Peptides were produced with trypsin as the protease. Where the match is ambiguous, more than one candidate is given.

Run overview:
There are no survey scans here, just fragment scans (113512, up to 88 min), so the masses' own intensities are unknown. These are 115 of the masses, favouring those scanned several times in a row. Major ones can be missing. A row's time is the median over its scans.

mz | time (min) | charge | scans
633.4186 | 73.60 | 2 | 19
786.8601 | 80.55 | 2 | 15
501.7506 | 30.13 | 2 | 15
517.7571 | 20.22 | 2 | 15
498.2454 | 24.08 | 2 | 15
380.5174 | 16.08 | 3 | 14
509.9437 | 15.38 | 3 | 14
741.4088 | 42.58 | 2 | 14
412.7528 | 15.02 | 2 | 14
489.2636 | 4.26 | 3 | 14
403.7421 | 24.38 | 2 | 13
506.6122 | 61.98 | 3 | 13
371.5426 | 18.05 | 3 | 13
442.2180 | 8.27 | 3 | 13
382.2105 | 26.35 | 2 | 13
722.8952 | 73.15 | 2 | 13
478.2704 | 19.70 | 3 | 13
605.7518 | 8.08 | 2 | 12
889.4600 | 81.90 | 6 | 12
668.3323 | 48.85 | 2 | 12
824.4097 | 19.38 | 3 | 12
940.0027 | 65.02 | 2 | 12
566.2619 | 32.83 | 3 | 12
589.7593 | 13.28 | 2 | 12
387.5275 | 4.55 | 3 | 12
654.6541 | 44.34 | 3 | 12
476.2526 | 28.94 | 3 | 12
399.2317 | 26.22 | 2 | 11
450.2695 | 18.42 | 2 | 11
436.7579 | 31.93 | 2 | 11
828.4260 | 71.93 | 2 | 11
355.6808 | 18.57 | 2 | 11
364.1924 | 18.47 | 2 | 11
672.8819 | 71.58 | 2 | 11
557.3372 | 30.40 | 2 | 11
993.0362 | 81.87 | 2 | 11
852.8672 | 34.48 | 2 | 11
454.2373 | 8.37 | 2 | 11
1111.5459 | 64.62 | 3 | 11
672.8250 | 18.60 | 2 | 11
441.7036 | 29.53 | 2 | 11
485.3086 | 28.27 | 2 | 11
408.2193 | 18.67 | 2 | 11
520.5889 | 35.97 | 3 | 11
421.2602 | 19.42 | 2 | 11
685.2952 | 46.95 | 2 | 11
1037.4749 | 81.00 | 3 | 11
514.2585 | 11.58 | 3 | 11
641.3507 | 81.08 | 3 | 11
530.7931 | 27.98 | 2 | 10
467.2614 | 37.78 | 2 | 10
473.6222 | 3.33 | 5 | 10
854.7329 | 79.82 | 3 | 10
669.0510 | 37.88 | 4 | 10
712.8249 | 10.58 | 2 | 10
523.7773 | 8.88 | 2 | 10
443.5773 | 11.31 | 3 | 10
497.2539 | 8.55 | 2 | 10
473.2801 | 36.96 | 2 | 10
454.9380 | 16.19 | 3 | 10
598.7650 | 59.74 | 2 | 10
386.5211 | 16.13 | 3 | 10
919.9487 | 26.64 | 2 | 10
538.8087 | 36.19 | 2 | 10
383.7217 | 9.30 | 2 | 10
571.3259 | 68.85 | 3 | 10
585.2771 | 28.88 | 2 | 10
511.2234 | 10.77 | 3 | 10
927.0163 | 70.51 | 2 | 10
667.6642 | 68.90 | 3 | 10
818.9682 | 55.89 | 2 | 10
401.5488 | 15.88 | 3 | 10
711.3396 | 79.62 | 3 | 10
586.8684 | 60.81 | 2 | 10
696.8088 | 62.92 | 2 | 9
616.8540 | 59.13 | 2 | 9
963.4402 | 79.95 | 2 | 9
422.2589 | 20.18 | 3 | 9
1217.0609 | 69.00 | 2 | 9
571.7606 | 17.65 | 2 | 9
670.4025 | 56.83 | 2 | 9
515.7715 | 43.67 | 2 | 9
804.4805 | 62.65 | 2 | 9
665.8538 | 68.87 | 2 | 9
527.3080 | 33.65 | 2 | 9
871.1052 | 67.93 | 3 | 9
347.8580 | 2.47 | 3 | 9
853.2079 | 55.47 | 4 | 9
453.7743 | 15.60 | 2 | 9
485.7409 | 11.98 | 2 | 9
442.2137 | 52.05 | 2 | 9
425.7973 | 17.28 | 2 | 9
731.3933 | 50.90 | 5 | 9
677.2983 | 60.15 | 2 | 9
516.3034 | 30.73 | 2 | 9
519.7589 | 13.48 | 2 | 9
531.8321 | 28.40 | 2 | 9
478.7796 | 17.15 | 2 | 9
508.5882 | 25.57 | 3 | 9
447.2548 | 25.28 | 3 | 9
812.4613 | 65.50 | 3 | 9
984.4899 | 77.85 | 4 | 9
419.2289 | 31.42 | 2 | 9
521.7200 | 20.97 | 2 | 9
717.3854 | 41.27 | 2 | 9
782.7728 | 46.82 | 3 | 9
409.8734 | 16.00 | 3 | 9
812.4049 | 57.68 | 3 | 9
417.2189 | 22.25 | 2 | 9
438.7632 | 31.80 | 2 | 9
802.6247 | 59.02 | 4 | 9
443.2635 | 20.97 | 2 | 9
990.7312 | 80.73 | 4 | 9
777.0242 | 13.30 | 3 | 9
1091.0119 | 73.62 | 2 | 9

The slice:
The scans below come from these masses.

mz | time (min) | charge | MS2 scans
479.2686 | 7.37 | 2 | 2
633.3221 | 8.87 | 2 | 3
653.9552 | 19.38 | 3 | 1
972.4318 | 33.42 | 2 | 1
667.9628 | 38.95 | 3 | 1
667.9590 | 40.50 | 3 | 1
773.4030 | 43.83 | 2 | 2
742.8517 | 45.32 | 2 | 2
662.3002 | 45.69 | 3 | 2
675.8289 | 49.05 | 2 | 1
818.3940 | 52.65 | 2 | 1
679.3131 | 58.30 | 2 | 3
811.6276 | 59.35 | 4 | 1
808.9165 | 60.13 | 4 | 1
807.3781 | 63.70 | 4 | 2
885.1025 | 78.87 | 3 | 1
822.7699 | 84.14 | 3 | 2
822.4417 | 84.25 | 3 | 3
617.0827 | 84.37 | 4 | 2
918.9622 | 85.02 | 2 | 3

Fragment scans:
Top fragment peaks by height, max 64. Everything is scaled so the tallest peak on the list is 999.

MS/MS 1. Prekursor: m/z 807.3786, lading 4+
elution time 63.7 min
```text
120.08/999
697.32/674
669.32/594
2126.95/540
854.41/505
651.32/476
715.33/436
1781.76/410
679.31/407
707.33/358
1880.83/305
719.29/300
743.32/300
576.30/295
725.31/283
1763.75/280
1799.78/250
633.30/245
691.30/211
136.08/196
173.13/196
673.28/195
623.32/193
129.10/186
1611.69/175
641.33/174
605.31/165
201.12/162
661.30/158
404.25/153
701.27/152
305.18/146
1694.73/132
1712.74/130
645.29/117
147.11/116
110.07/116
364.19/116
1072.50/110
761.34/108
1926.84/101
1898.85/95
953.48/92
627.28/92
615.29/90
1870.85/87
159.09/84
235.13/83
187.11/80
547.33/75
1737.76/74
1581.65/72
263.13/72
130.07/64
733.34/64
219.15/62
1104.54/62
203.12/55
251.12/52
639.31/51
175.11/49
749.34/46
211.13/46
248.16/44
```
Call: TVYVEHDIDGTHEDTSVLDFVFMGDVGTK (very high)
Annotation:
ion	m/z
immonium H	110.07
immonium F	120.08
immonium Y	136.08
a2	173.13
int. SV	187.11
b2	201.12
y2	248.16
y3	305.18
b3	364.19
y4	404.25
y6	576.30
y8	854.41
y9	953.48
b9	1072.50
b14	1611.69
b15-H2O	1694.73
b15	1712.74
b16-H2O	1781.76
b16	1799.78
a17	1870.85
b17-H2O	1880.83
b17	1898.85
b19	2126.95

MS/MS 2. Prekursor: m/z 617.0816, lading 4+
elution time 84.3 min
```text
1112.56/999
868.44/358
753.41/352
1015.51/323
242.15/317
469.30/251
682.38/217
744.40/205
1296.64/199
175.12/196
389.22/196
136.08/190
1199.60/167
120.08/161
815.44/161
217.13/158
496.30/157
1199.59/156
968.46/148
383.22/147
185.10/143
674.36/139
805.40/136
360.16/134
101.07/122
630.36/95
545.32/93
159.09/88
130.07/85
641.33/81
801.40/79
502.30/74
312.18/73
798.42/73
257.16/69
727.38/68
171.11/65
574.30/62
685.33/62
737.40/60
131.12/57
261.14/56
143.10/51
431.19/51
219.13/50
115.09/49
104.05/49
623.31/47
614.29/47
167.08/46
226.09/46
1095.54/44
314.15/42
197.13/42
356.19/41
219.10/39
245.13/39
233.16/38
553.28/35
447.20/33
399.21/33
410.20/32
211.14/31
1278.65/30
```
Call: LQFLQNAIGAIPSPFDAWLAHR (very high)
Annotation:
ion	m/z
immonium Q	101.07
immonium F	120.08
immonium W	159.09
int. IG	171.11
y1	175.12
int. IP	211.14
int. PF-CO	217.13
b2	242.15
int. PF	245.13
y2	312.18
int. QNA	314.15
int. LQN	356.19
int. PFD	360.16
y3	383.22
b3	389.22
int. PFDA	431.19
y4	496.30
b4	502.30
b5	630.36
y5	682.38
b6-NH3	727.38
b6	744.40
y6	753.41
b7-NH3	798.42
b7	815.44
y7	868.44
y8	1015.51
y9-NH3	1095.54
y9	1112.56
y10	1199.60
y11	1296.64

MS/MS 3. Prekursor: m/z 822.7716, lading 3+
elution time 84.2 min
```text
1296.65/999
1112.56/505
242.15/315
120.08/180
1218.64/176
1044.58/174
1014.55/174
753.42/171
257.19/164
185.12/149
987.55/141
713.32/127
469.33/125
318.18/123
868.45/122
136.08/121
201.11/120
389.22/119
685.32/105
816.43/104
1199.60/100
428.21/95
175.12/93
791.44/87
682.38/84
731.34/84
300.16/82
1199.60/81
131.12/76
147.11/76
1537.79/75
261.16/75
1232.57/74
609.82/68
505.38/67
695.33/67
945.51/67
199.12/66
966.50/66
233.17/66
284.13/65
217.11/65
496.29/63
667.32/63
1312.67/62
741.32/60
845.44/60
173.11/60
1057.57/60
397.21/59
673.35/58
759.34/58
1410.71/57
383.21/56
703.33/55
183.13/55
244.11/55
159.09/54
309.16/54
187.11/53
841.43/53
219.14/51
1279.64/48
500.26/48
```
Compared with scan 2, the neutral mass is about 1.00 Da heavier. Shared peaks include scan 2's y1, y3, y5, y6, y7, y9, y10 and y11. Moved by the same mass: that scan's b7 to 816.43.
Call: LQFLQN[Deamidated]AIGAIPSPFDAWLAHR (high); or LQFLQ[Deamidated]NAIGAIPSPFDAWLAHR (very low)
The doubt is over which residue is modified.
Annotation for the leading candidate:
ion	m/z
immonium F	120.08
y1	175.12
int. FL-CO	233.17
b2	242.15
int. FL	261.16
int. N[Deamidated]AI	300.16
y3	383.21
b3	389.22
int. LQN[Deamidated]A	428.21
y5	682.38
y6	753.42
b7	816.43
y7	868.45
b10	1057.57
y9	1112.56
y10	1199.60
y11-NH3	1279.64
y11	1296.65
y14	1537.79

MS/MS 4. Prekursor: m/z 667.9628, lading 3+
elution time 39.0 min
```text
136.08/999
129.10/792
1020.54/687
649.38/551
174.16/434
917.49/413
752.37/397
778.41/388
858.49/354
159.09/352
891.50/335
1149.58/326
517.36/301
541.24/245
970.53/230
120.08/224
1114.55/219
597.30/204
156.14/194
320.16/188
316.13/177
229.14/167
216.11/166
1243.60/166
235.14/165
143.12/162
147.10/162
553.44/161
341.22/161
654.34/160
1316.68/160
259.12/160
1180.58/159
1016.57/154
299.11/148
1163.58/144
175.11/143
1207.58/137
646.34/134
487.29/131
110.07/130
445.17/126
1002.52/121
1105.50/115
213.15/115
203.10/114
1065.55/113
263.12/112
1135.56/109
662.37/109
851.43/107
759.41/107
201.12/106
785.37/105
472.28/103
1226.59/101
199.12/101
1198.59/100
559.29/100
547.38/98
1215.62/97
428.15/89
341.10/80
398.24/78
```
Call: VAM[Oxidation]DEYYSELMLGGHN[Deamidated]R (very low)
Annotation:
ion	m/z
immonium H	110.07
immonium Y	136.08
a2	143.12
y5	541.24
y6	654.34
y7	785.37
y10	1114.55

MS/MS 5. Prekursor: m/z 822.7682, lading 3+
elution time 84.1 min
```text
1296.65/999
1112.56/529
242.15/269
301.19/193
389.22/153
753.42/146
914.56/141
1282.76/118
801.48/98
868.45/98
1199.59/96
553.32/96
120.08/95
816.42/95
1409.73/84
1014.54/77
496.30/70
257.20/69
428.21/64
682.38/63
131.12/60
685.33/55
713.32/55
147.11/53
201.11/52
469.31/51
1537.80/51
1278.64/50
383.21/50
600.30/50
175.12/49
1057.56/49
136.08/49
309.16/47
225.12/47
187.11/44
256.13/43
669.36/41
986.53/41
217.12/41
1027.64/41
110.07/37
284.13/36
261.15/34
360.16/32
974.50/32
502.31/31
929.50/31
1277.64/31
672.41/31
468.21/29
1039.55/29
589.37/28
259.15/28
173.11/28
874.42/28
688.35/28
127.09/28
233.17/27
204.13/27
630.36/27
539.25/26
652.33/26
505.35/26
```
Same precursor as scan 3 and at about the same time. Shared peaks include that scan's y3, y5, y6, y7, y9, y10, y11 and y14.
Call: LQFLQN[Deamidated]AIGAIPSPFDAWLAHR (high)
Annotation:
ion	m/z
immonium H	110.07
immonium F	120.08
y1	175.12
b2-NH3	225.12
b2	242.15
int. PFD	360.16
y3	383.21
b3	389.22
int. LQN[Deamidated]A	428.21
y4	496.30
b4	502.31
y10++	600.30
b5	630.36
y5	682.38
y6	753.42
b7	816.42
y7	868.45
b8	929.50
y18-NH3++	974.50
b9	986.53
y19++	1039.55
b10	1057.56
y9	1112.56
y10	1199.59
y11-H2O	1278.64
y11	1296.65
y12	1409.73
y14	1537.80

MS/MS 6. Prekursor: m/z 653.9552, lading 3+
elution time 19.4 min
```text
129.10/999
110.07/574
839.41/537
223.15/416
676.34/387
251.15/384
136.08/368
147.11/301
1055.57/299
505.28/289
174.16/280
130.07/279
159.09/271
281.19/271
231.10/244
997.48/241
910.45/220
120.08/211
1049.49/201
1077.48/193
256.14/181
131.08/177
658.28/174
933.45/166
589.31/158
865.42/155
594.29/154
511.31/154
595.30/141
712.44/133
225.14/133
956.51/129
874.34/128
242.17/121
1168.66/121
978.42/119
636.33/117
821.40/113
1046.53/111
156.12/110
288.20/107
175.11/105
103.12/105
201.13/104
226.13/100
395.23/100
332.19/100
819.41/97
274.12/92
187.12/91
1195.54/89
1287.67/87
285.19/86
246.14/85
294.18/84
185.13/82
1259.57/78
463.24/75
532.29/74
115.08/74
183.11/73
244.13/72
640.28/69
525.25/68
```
Call: GTPASWTDM[Oxidation]SAYSGHTFK (very high)
Annotation:
ion	m/z
immonium H	110.07
immonium F	120.08
a2	131.08
immonium Y	136.08
y1	147.11
y2	294.18
y3	395.23
y4	532.29
y5	589.31
int. PASWTD	658.28
y6	676.34
y7-H2O	821.40
y7	839.41
y8	910.45
y9	997.48
y11-CH4SO	1195.54
Apparently also in the isolation window: HLVDEPQNLIK [z=2] - b5 594.29, y6 712.44, b7 819.41, b8 933.45, y8 956.51, b9 1046.53, y9 1055.57, y10 1168.66

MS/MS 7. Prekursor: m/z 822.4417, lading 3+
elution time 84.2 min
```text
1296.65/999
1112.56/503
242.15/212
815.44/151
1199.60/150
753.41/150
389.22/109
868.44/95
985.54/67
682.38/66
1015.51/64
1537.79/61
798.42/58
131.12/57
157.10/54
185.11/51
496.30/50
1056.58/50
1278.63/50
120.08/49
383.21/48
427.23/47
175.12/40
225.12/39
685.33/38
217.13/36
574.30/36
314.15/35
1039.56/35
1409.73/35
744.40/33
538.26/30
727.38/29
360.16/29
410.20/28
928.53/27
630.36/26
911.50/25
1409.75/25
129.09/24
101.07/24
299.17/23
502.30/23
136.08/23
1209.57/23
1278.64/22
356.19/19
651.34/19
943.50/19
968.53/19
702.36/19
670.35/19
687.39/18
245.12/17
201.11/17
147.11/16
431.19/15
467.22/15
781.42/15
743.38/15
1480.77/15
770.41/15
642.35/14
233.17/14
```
The same neutral mass as scan 2, in a different charge state and at about the same time. Recurring here: scan 2's y4, y5, y6, y7, y8, y9, y10 and y11.
Call: LQFLQNAIGAIPSPFDAWLAHR (very high)
Annotation:
ion	m/z
immonium Q	101.07
immonium F	120.08
y1	175.12
b2-NH3	225.12
b2	242.15
int. LQN	356.19
int. PFD	360.16
y3	383.21
b3	389.22
int. LQNA	427.23
int. PFDA	431.19
y4	496.30
b4	502.30
b5	630.36
y5	682.38
b6-NH3	727.38
b6	744.40
y6	753.41
b7-NH3	798.42
b7	815.44
y7	868.44
b8-NH3	911.50
b8	928.53
b9-NH3	968.53
b9	985.54
y8	1015.51
b10-NH3	1039.56
b10	1056.58
y9	1112.56
y10	1199.60
y11-H2O	1278.64
y11	1296.65
y12	1409.73
y13	1480.77
y14	1537.79

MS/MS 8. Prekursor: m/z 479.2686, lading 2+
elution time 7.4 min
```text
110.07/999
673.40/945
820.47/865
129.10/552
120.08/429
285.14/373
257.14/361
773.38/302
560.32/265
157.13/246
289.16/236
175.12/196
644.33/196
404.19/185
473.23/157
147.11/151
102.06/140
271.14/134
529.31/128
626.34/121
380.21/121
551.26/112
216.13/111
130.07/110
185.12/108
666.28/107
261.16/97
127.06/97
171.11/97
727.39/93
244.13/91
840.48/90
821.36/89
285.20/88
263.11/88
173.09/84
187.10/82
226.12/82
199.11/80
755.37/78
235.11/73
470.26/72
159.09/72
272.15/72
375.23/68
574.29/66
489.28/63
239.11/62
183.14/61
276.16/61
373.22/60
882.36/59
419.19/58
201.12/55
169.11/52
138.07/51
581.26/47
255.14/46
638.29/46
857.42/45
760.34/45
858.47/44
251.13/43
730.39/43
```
Call: HFLSAVQR (high)
Annotation:
ion	m/z
immonium H	110.07
immonium F	120.08
y1	175.12
int. LS	201.12
a2	257.14
b2	285.14
b3-H2O	380.21
parent-H2O++	470.26
y5	560.32
y6	673.40
y7	820.47

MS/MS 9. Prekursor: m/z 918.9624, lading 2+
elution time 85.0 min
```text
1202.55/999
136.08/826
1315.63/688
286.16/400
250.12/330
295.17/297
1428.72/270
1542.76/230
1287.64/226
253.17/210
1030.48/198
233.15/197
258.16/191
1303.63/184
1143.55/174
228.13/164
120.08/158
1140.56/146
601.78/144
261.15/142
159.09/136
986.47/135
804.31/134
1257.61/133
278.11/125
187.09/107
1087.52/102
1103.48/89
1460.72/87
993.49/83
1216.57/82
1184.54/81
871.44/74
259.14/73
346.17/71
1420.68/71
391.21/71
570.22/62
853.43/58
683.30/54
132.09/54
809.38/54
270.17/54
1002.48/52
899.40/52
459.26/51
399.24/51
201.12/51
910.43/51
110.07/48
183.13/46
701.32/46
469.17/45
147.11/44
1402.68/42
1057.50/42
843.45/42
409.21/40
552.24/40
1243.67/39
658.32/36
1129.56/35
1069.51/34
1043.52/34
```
Call: VWLSFTHDTDILNYL (high); or VWLSFTHDTDIINYL (very low)
These differ only by I and L, which have the same mass.
Annotation for the leading candidate:
ion	m/z
immonium H	110.07
immonium F	120.08
immonium Y	136.08
immonium W	159.09
int. NY-CO	250.12
a2	258.16
int. NY	278.11
b2	286.16
y2	295.17
b3	399.24
y3	409.21
int. HDTD	469.17
b10++	601.78
b11++	658.32
a7	843.45
b7	871.44
b8	986.47
b9-H2O	1069.51
b9	1087.52
b10-H2O	1184.54
b10	1202.55
a11	1287.64
b11	1315.63
y12-H2O	1420.68
b12	1428.72
b13	1542.76

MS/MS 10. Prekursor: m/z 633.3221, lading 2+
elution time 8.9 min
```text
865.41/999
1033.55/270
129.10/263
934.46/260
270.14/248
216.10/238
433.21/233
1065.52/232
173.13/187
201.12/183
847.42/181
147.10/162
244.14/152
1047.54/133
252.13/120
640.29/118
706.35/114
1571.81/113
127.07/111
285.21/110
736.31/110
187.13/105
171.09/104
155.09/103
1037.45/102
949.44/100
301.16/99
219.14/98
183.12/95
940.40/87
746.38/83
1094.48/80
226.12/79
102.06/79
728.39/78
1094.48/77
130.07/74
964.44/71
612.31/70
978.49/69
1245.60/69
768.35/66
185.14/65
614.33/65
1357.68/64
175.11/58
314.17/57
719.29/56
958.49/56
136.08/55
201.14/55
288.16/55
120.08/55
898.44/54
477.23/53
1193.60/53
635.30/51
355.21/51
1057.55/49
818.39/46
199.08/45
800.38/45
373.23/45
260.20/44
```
Call: VTSLPQYSNEK (very high)
Annotation:
ion	m/z
immonium E	102.06
immonium Y	136.08
a2	173.13
b2	201.12
b3-H2O	270.14
y7++	433.21
y4	477.23
y5	640.29
int. PQYSNE	719.29
y6	768.35
y7	865.41
y8	978.49
y9	1065.52

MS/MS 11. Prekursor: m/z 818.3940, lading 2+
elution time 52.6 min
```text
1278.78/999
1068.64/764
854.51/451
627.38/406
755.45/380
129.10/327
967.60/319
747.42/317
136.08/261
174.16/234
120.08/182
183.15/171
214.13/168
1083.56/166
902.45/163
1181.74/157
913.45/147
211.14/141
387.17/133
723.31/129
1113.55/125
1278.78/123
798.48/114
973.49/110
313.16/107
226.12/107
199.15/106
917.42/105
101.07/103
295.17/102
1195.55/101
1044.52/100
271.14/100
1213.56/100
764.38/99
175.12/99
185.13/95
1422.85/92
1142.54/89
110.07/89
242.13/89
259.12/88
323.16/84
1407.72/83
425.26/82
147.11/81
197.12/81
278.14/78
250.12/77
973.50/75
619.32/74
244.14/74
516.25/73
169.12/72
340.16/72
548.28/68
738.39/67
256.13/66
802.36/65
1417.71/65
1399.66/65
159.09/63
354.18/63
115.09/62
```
Call: QFQFDGPPPQAGAIY (moderate)
Annotation:
ion	m/z
a1	101.07
immonium F	120.08
immonium Y	136.08
y2	295.17
b3-NH3	387.17
b6	723.31
b7-H2O	802.36
b8	917.42
b10	1142.54
b11-H2O	1195.55
b11	1213.56

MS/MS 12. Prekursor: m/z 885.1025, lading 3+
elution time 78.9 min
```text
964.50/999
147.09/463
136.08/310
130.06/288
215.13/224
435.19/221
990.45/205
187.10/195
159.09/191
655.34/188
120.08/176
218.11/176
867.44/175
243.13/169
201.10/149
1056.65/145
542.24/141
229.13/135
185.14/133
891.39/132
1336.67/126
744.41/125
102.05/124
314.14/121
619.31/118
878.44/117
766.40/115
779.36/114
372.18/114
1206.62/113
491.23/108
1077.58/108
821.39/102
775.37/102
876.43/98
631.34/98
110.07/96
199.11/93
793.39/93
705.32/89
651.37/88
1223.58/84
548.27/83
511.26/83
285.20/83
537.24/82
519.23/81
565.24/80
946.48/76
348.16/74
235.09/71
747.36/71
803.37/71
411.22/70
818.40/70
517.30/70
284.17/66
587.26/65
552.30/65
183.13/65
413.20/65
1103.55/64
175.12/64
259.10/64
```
Call: LEEFGEWVLQSEELPTDVELYK (very high)
Annotation:
ion	m/z
immonium E	102.05
immonium F	120.08
immonium Y	136.08
immonium W	159.09
b2	243.13
int. PTD	314.14
b3	372.18
int. PTDV	413.20
int. PTDVE	542.24
y4	552.30
y5	651.37
int. PTDVEL	655.34
b6	705.32
y6	766.40
y7	867.44
b7	891.39
y8-H2O	946.48
y8	964.50
b8	990.45
y9	1077.58
b9	1103.55
y10	1206.62

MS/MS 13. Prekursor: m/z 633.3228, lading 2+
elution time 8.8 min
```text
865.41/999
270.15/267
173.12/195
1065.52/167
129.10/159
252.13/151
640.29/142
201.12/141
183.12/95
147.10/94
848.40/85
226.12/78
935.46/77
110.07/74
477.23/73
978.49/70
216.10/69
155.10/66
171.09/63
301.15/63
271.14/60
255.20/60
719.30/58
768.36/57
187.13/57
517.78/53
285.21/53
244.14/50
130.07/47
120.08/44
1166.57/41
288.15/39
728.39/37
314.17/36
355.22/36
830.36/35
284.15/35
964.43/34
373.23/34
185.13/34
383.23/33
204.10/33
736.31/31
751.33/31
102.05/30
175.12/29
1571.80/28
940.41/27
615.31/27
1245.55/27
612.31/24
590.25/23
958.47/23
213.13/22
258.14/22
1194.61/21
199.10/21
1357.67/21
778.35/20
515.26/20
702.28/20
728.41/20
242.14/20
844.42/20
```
Same precursor as scan 10 and at about the same time. Shared peaks include that scan's b2, y4, y5, y6, y7, y8 and y9.
Call: VTSLPQYSNEK (very high)
Annotation:
ion	m/z
immonium E	102.05
b2	201.12
int. PQ	226.12
b3-H2O	270.15
b4-H2O	383.23
y4	477.23
int. PQYSN	590.25
y5	640.29
int. PQYSNE	719.30
y6-NH3	751.33
y6	768.36
y7	865.41
y8	978.49
y9	1065.52
y10	1166.57

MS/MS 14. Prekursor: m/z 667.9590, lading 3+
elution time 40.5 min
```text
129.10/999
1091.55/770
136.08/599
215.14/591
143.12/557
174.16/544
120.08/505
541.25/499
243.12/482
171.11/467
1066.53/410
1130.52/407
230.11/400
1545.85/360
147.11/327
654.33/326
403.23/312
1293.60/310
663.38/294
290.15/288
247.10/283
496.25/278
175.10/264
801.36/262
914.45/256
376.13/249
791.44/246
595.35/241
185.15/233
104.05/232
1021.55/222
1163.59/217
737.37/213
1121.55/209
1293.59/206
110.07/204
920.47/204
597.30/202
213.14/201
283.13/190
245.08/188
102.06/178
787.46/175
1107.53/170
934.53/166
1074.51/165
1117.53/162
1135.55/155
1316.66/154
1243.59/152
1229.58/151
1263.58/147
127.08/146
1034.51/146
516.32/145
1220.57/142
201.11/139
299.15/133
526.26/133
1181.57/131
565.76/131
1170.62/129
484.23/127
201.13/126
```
Call: VAMDEYYSELM[Oxidation]LGGHN[Deamidated]R (very high)
Annotation:
ion	m/z
immonium E	102.06
immonium M	104.05
immonium H	110.07
immonium Y	136.08
a2	143.12
b2	171.11
y2	290.15
y4	484.23
y5	541.25
y10++	565.76
y6	654.33
y7-CH4SO	737.37
y7	801.36
y8	914.45
y10-CH4SO	1066.53
y10	1130.52
y11	1293.59

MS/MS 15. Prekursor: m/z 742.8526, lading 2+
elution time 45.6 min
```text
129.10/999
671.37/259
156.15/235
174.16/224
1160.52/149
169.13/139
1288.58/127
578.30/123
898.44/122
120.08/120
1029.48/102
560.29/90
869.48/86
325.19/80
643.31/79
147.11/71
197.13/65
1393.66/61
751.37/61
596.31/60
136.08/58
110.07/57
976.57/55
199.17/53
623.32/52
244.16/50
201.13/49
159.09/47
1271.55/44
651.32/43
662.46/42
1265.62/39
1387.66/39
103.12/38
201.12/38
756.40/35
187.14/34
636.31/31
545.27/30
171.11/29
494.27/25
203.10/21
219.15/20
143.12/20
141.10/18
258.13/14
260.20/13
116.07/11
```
Call: PVQMMFQEATFR (very high)
Annotation:
ion	m/z
immonium F	120.08
b2	197.13
b3	325.19
y4	494.27
y5	623.32
y6	751.37
y7	898.44
y8	1029.48
y9	1160.52
y10-NH3	1271.55
y10	1288.58
y11	1387.66

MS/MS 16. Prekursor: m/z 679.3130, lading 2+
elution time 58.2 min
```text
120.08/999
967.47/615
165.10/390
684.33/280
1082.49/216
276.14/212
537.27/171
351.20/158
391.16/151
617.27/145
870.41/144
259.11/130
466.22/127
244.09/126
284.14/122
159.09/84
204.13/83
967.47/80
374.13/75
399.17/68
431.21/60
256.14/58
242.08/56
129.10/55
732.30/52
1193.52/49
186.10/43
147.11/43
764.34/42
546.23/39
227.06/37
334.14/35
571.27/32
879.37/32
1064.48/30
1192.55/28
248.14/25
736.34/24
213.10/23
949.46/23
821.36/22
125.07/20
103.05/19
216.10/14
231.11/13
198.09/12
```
Call: FQDPWFADFGK (very high)
Annotation:
ion	m/z
immonium F	120.08
y1	147.11
immonium W	159.09
y2	204.13
int. QD-CO	216.10
int. QD	244.09
a2	248.14
int. PW-CO	256.14
b2-NH3	259.11
b2	276.14
int. PW	284.14
int. FAD	334.14
y3	351.20
b3-NH3	374.13
b3	391.16
int. DPW	399.17
int. PWF	431.21
y4	466.22
y5	537.27
int. DPWF	546.23
int. PWFAD	617.27
y6	684.33
int. PWFADF	764.34
b6	821.36
y7	870.41
y8-H2O	949.46
y8	967.47
y9-H2O	1064.48
y9	1082.49
y10-H2O	1192.55

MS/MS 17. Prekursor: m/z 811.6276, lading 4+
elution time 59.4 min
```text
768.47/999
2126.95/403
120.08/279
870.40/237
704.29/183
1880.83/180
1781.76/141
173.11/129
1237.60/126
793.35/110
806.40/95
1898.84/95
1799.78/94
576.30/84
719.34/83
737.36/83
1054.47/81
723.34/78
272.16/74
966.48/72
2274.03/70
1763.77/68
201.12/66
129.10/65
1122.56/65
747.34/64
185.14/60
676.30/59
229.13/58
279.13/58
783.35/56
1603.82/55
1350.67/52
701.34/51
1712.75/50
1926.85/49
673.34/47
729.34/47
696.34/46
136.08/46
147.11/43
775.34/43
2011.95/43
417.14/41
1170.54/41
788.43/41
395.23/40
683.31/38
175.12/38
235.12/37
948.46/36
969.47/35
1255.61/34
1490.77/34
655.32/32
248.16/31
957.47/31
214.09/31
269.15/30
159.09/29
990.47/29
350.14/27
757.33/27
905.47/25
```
Call: TVYVEHDIDGTHEDTSVLDFVFM[Oxidation]GDVGTK via the M+1 peak (high)
Annotation:
ion	m/z
immonium F	120.08
y1-H2O	129.10
immonium Y	136.08
y1	147.11
b2	201.12
y2	248.16
y6	576.30
y7	723.34
y8-CH4SO	806.40
y8	870.40
y9-CH4SO	905.47
b8	957.47
y9	969.47
b15	1712.75
b16-H2O	1781.76
b16	1799.78
b17-H2O	1880.83
b17	1898.84
b18	2011.95
b19	2126.95
b20	2274.03

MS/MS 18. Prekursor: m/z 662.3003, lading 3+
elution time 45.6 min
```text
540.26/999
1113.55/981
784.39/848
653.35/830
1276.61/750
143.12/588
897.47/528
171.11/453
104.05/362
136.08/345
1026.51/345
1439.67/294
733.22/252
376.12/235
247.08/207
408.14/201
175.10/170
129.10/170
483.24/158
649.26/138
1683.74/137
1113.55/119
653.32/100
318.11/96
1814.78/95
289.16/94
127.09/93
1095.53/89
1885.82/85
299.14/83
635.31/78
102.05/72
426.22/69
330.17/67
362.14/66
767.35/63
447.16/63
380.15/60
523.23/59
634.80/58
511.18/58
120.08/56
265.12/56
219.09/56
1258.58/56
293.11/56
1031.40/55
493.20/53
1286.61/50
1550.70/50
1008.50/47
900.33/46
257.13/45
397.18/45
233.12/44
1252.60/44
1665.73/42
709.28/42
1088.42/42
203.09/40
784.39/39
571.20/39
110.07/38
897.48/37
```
Relative to scan 14, this peptide measures about 16.98 Da lighter. The peaks in common include scan 14's b2. Moved by the same mass: that scan's y7 to 784.39, y8 to 897.47, y10 to 1113.55, y11 to 1276.61.
Call: VAMDEYYSELMLGGHNR (very high)
Annotation:
ion	m/z
immonium E	102.05
immonium M	104.05
immonium H	110.07
immonium Y	136.08
a2	143.12
b2	171.11
int. AM	203.09
int. EY-CO	265.12
y2	289.16
int. EY	293.11
int. SEL	330.17
int. YSE-H2O	362.14
int. MDE	376.12
int. YSE	380.15
int. DEY	408.14
y3	426.22
y4	483.24
y5-NH3	523.23
y5	540.26
y6	653.35
y7	784.39
y8	897.47
y9-H2O	1008.50
y9	1026.51
b9	1088.42
y10-H2O	1095.53
y10	1113.55
y11	1276.61
y12	1439.67
y13-H2O	1550.70
y14-H2O	1665.73
y14	1683.74
y15	1814.78
y16	1885.82

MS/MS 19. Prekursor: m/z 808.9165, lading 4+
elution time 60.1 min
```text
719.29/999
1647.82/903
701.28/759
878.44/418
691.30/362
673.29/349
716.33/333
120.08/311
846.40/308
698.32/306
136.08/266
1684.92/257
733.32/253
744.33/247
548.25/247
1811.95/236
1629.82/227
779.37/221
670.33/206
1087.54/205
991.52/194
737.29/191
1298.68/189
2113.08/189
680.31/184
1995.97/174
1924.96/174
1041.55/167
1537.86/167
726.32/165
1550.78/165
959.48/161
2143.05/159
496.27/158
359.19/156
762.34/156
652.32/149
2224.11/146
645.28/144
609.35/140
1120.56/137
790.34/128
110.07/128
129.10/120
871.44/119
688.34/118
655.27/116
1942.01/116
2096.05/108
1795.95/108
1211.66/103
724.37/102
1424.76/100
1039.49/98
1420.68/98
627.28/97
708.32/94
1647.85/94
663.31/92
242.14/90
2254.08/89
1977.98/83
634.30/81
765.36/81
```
Call: unassigned

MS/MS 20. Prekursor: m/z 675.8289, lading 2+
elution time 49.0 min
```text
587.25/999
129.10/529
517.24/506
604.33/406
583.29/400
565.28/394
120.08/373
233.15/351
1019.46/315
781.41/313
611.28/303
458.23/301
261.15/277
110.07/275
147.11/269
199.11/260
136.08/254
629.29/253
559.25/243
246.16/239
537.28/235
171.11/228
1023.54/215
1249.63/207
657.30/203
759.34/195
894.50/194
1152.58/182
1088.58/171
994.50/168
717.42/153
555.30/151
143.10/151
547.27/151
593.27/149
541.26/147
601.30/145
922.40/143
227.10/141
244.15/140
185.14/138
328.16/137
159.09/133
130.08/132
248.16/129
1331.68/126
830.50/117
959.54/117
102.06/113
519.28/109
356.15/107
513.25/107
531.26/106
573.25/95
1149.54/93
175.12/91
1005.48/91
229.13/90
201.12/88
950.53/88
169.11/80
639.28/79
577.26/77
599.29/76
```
Call: LFAPYWDPDAR (high)
Annotation:
ion	m/z
immonium F	120.08
immonium Y	136.08
immonium W	159.09
y1	175.12
y2-NH3	229.13
y2	246.16
y4	458.23
y5	573.25
y6	759.34
y7	922.40
y8	1019.46

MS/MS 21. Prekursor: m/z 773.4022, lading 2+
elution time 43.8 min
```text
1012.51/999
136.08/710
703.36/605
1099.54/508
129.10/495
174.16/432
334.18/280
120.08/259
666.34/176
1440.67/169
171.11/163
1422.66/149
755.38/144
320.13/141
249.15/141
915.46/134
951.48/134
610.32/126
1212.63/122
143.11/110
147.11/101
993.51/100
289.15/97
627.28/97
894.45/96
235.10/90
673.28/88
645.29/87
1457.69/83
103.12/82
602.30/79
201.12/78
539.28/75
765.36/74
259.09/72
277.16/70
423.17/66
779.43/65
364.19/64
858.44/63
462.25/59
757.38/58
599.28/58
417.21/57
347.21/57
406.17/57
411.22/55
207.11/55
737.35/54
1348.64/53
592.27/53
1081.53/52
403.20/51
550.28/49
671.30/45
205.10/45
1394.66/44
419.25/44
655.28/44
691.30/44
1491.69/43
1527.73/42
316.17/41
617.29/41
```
Call: VAYLSPGTFAQYTK (very high)
Annotation:
ion	m/z
immonium F	120.08
y1-H2O	129.10
immonium Y	136.08
y1	147.11
b2	171.11
int. LS	201.12
int. YL	277.16
b3-H2O	316.17
b3	334.18
int. YLS	364.19
int. PGTF	403.20
y3	411.22
y4	539.28
y10++	550.28
int. PGTFAQ	602.30
y5	610.32
y6	757.38
y7	858.44
y8	915.46
y9	1012.51
y10-H2O	1081.53
y10	1099.54
y11	1212.63

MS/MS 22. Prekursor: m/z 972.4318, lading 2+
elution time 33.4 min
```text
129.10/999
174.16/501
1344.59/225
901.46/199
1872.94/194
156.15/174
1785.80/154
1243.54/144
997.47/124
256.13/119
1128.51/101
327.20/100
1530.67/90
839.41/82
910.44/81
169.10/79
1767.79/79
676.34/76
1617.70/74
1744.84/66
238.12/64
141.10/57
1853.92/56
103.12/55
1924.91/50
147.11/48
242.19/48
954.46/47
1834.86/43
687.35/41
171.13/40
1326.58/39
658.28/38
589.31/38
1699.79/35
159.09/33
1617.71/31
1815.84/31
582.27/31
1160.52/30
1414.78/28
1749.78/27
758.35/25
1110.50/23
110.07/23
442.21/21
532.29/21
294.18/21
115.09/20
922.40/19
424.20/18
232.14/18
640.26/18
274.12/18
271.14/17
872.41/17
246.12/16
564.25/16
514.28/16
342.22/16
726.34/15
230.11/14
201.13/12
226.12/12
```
Compared with scan 6, this peptide measures about 15.99 Da lighter. Shared peaks include scan 6's y4, y5, y6, y7, y8 and y9.
Call: GTPASWTDMSAYSGHTFK (very high)
Annotation:
ion	m/z
immonium H	110.07
y1-H2O	129.10
b3-H2O	238.12
int. PASW	442.21
y4-H2O	514.28
y4	532.29
b6-H2O	582.27
y5	589.31
int. PASWTD	658.28
y6	676.34
y7	839.41
y8	910.44
y9	997.47
y10-H2O	1110.50
y10	1128.51
y11	1243.54
y12-H2O	1326.58
y12	1344.59
y13	1530.67
y14	1617.70
y16-H2O	1767.79
y16	1785.80

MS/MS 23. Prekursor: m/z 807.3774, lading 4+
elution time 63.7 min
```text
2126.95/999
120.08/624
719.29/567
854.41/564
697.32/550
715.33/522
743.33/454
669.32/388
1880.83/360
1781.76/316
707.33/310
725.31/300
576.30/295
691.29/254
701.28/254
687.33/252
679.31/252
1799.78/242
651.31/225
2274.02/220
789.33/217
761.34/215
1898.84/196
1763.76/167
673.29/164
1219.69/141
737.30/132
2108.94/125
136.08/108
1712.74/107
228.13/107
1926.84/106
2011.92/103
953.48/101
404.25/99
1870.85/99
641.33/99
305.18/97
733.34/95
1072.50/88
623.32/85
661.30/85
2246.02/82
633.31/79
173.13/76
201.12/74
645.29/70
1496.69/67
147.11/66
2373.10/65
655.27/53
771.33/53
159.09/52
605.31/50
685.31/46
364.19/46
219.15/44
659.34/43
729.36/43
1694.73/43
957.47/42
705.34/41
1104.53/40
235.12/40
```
The same precursor as scan 1 and at about the same time. Shared peaks include scan 1's b16, b17, b19, y3, y4, y6, y8 and y9.
Call: TVYVEHDIDGTHEDTSVLDFVFMGDVGTK (very high)
Annotation:
ion	m/z
immonium F	120.08
immonium Y	136.08
a2	173.13
y3	305.18
b3	364.19
y4	404.25
y6	576.30
b6	729.36
y8	854.41
y9	953.48
b8	957.47
b9	1072.50
b15-H2O	1694.73
b15	1712.74
b16-H2O	1781.76
b16	1799.78
a17	1870.85
b17-H2O	1880.83
b17	1898.84
b18	2011.92
b19-H2O	2108.94
b19	2126.95
a20	2246.02
b20	2274.02
b21	2373.10

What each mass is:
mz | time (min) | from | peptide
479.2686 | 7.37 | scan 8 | HFLSAVQR
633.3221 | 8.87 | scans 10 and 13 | VTSLPQYSNEK
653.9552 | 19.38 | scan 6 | GTPASWTDM[Oxidation]SAYSGHTFK
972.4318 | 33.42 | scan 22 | GTPASWTDMSAYSGHTFK
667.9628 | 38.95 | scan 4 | VAM[Oxidation]DEYYSELMLGGHN[Deamidated]R (only a guess)
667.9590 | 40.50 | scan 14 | VAMDEYYSELM[Oxidation]LGGHN[Deamidated]R
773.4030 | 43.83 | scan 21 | VAYLSPGTFAQYTK
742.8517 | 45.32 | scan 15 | PVQMMFQEATFR
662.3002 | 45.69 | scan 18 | VAMDEYYSELMLGGHNR
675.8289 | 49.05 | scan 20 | LFAPYWDPDAR
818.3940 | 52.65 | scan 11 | QFQFDGPPPQAGAIY (uncertain)
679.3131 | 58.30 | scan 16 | FQDPWFADFGK
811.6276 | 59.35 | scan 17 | TVYVEHDIDGTHEDTSVLDFVFM[Oxidation]GDVGTK via the M+1 peak
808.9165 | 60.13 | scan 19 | no label
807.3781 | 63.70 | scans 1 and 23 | TVYVEHDIDGTHEDTSVLDFVFMGDVGTK
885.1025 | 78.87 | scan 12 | LEEFGEWVLQSEELPTDVELYK
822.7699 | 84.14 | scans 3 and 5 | LQFLQN[Deamidated]AIGAIPSPFDAWLAHR
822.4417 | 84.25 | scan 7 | LQFLQNAIGAIPSPFDAWLAHR
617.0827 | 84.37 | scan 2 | LQFLQNAIGAIPSPFDAWLAHR
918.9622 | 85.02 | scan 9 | VWLSFTHDTDILNYL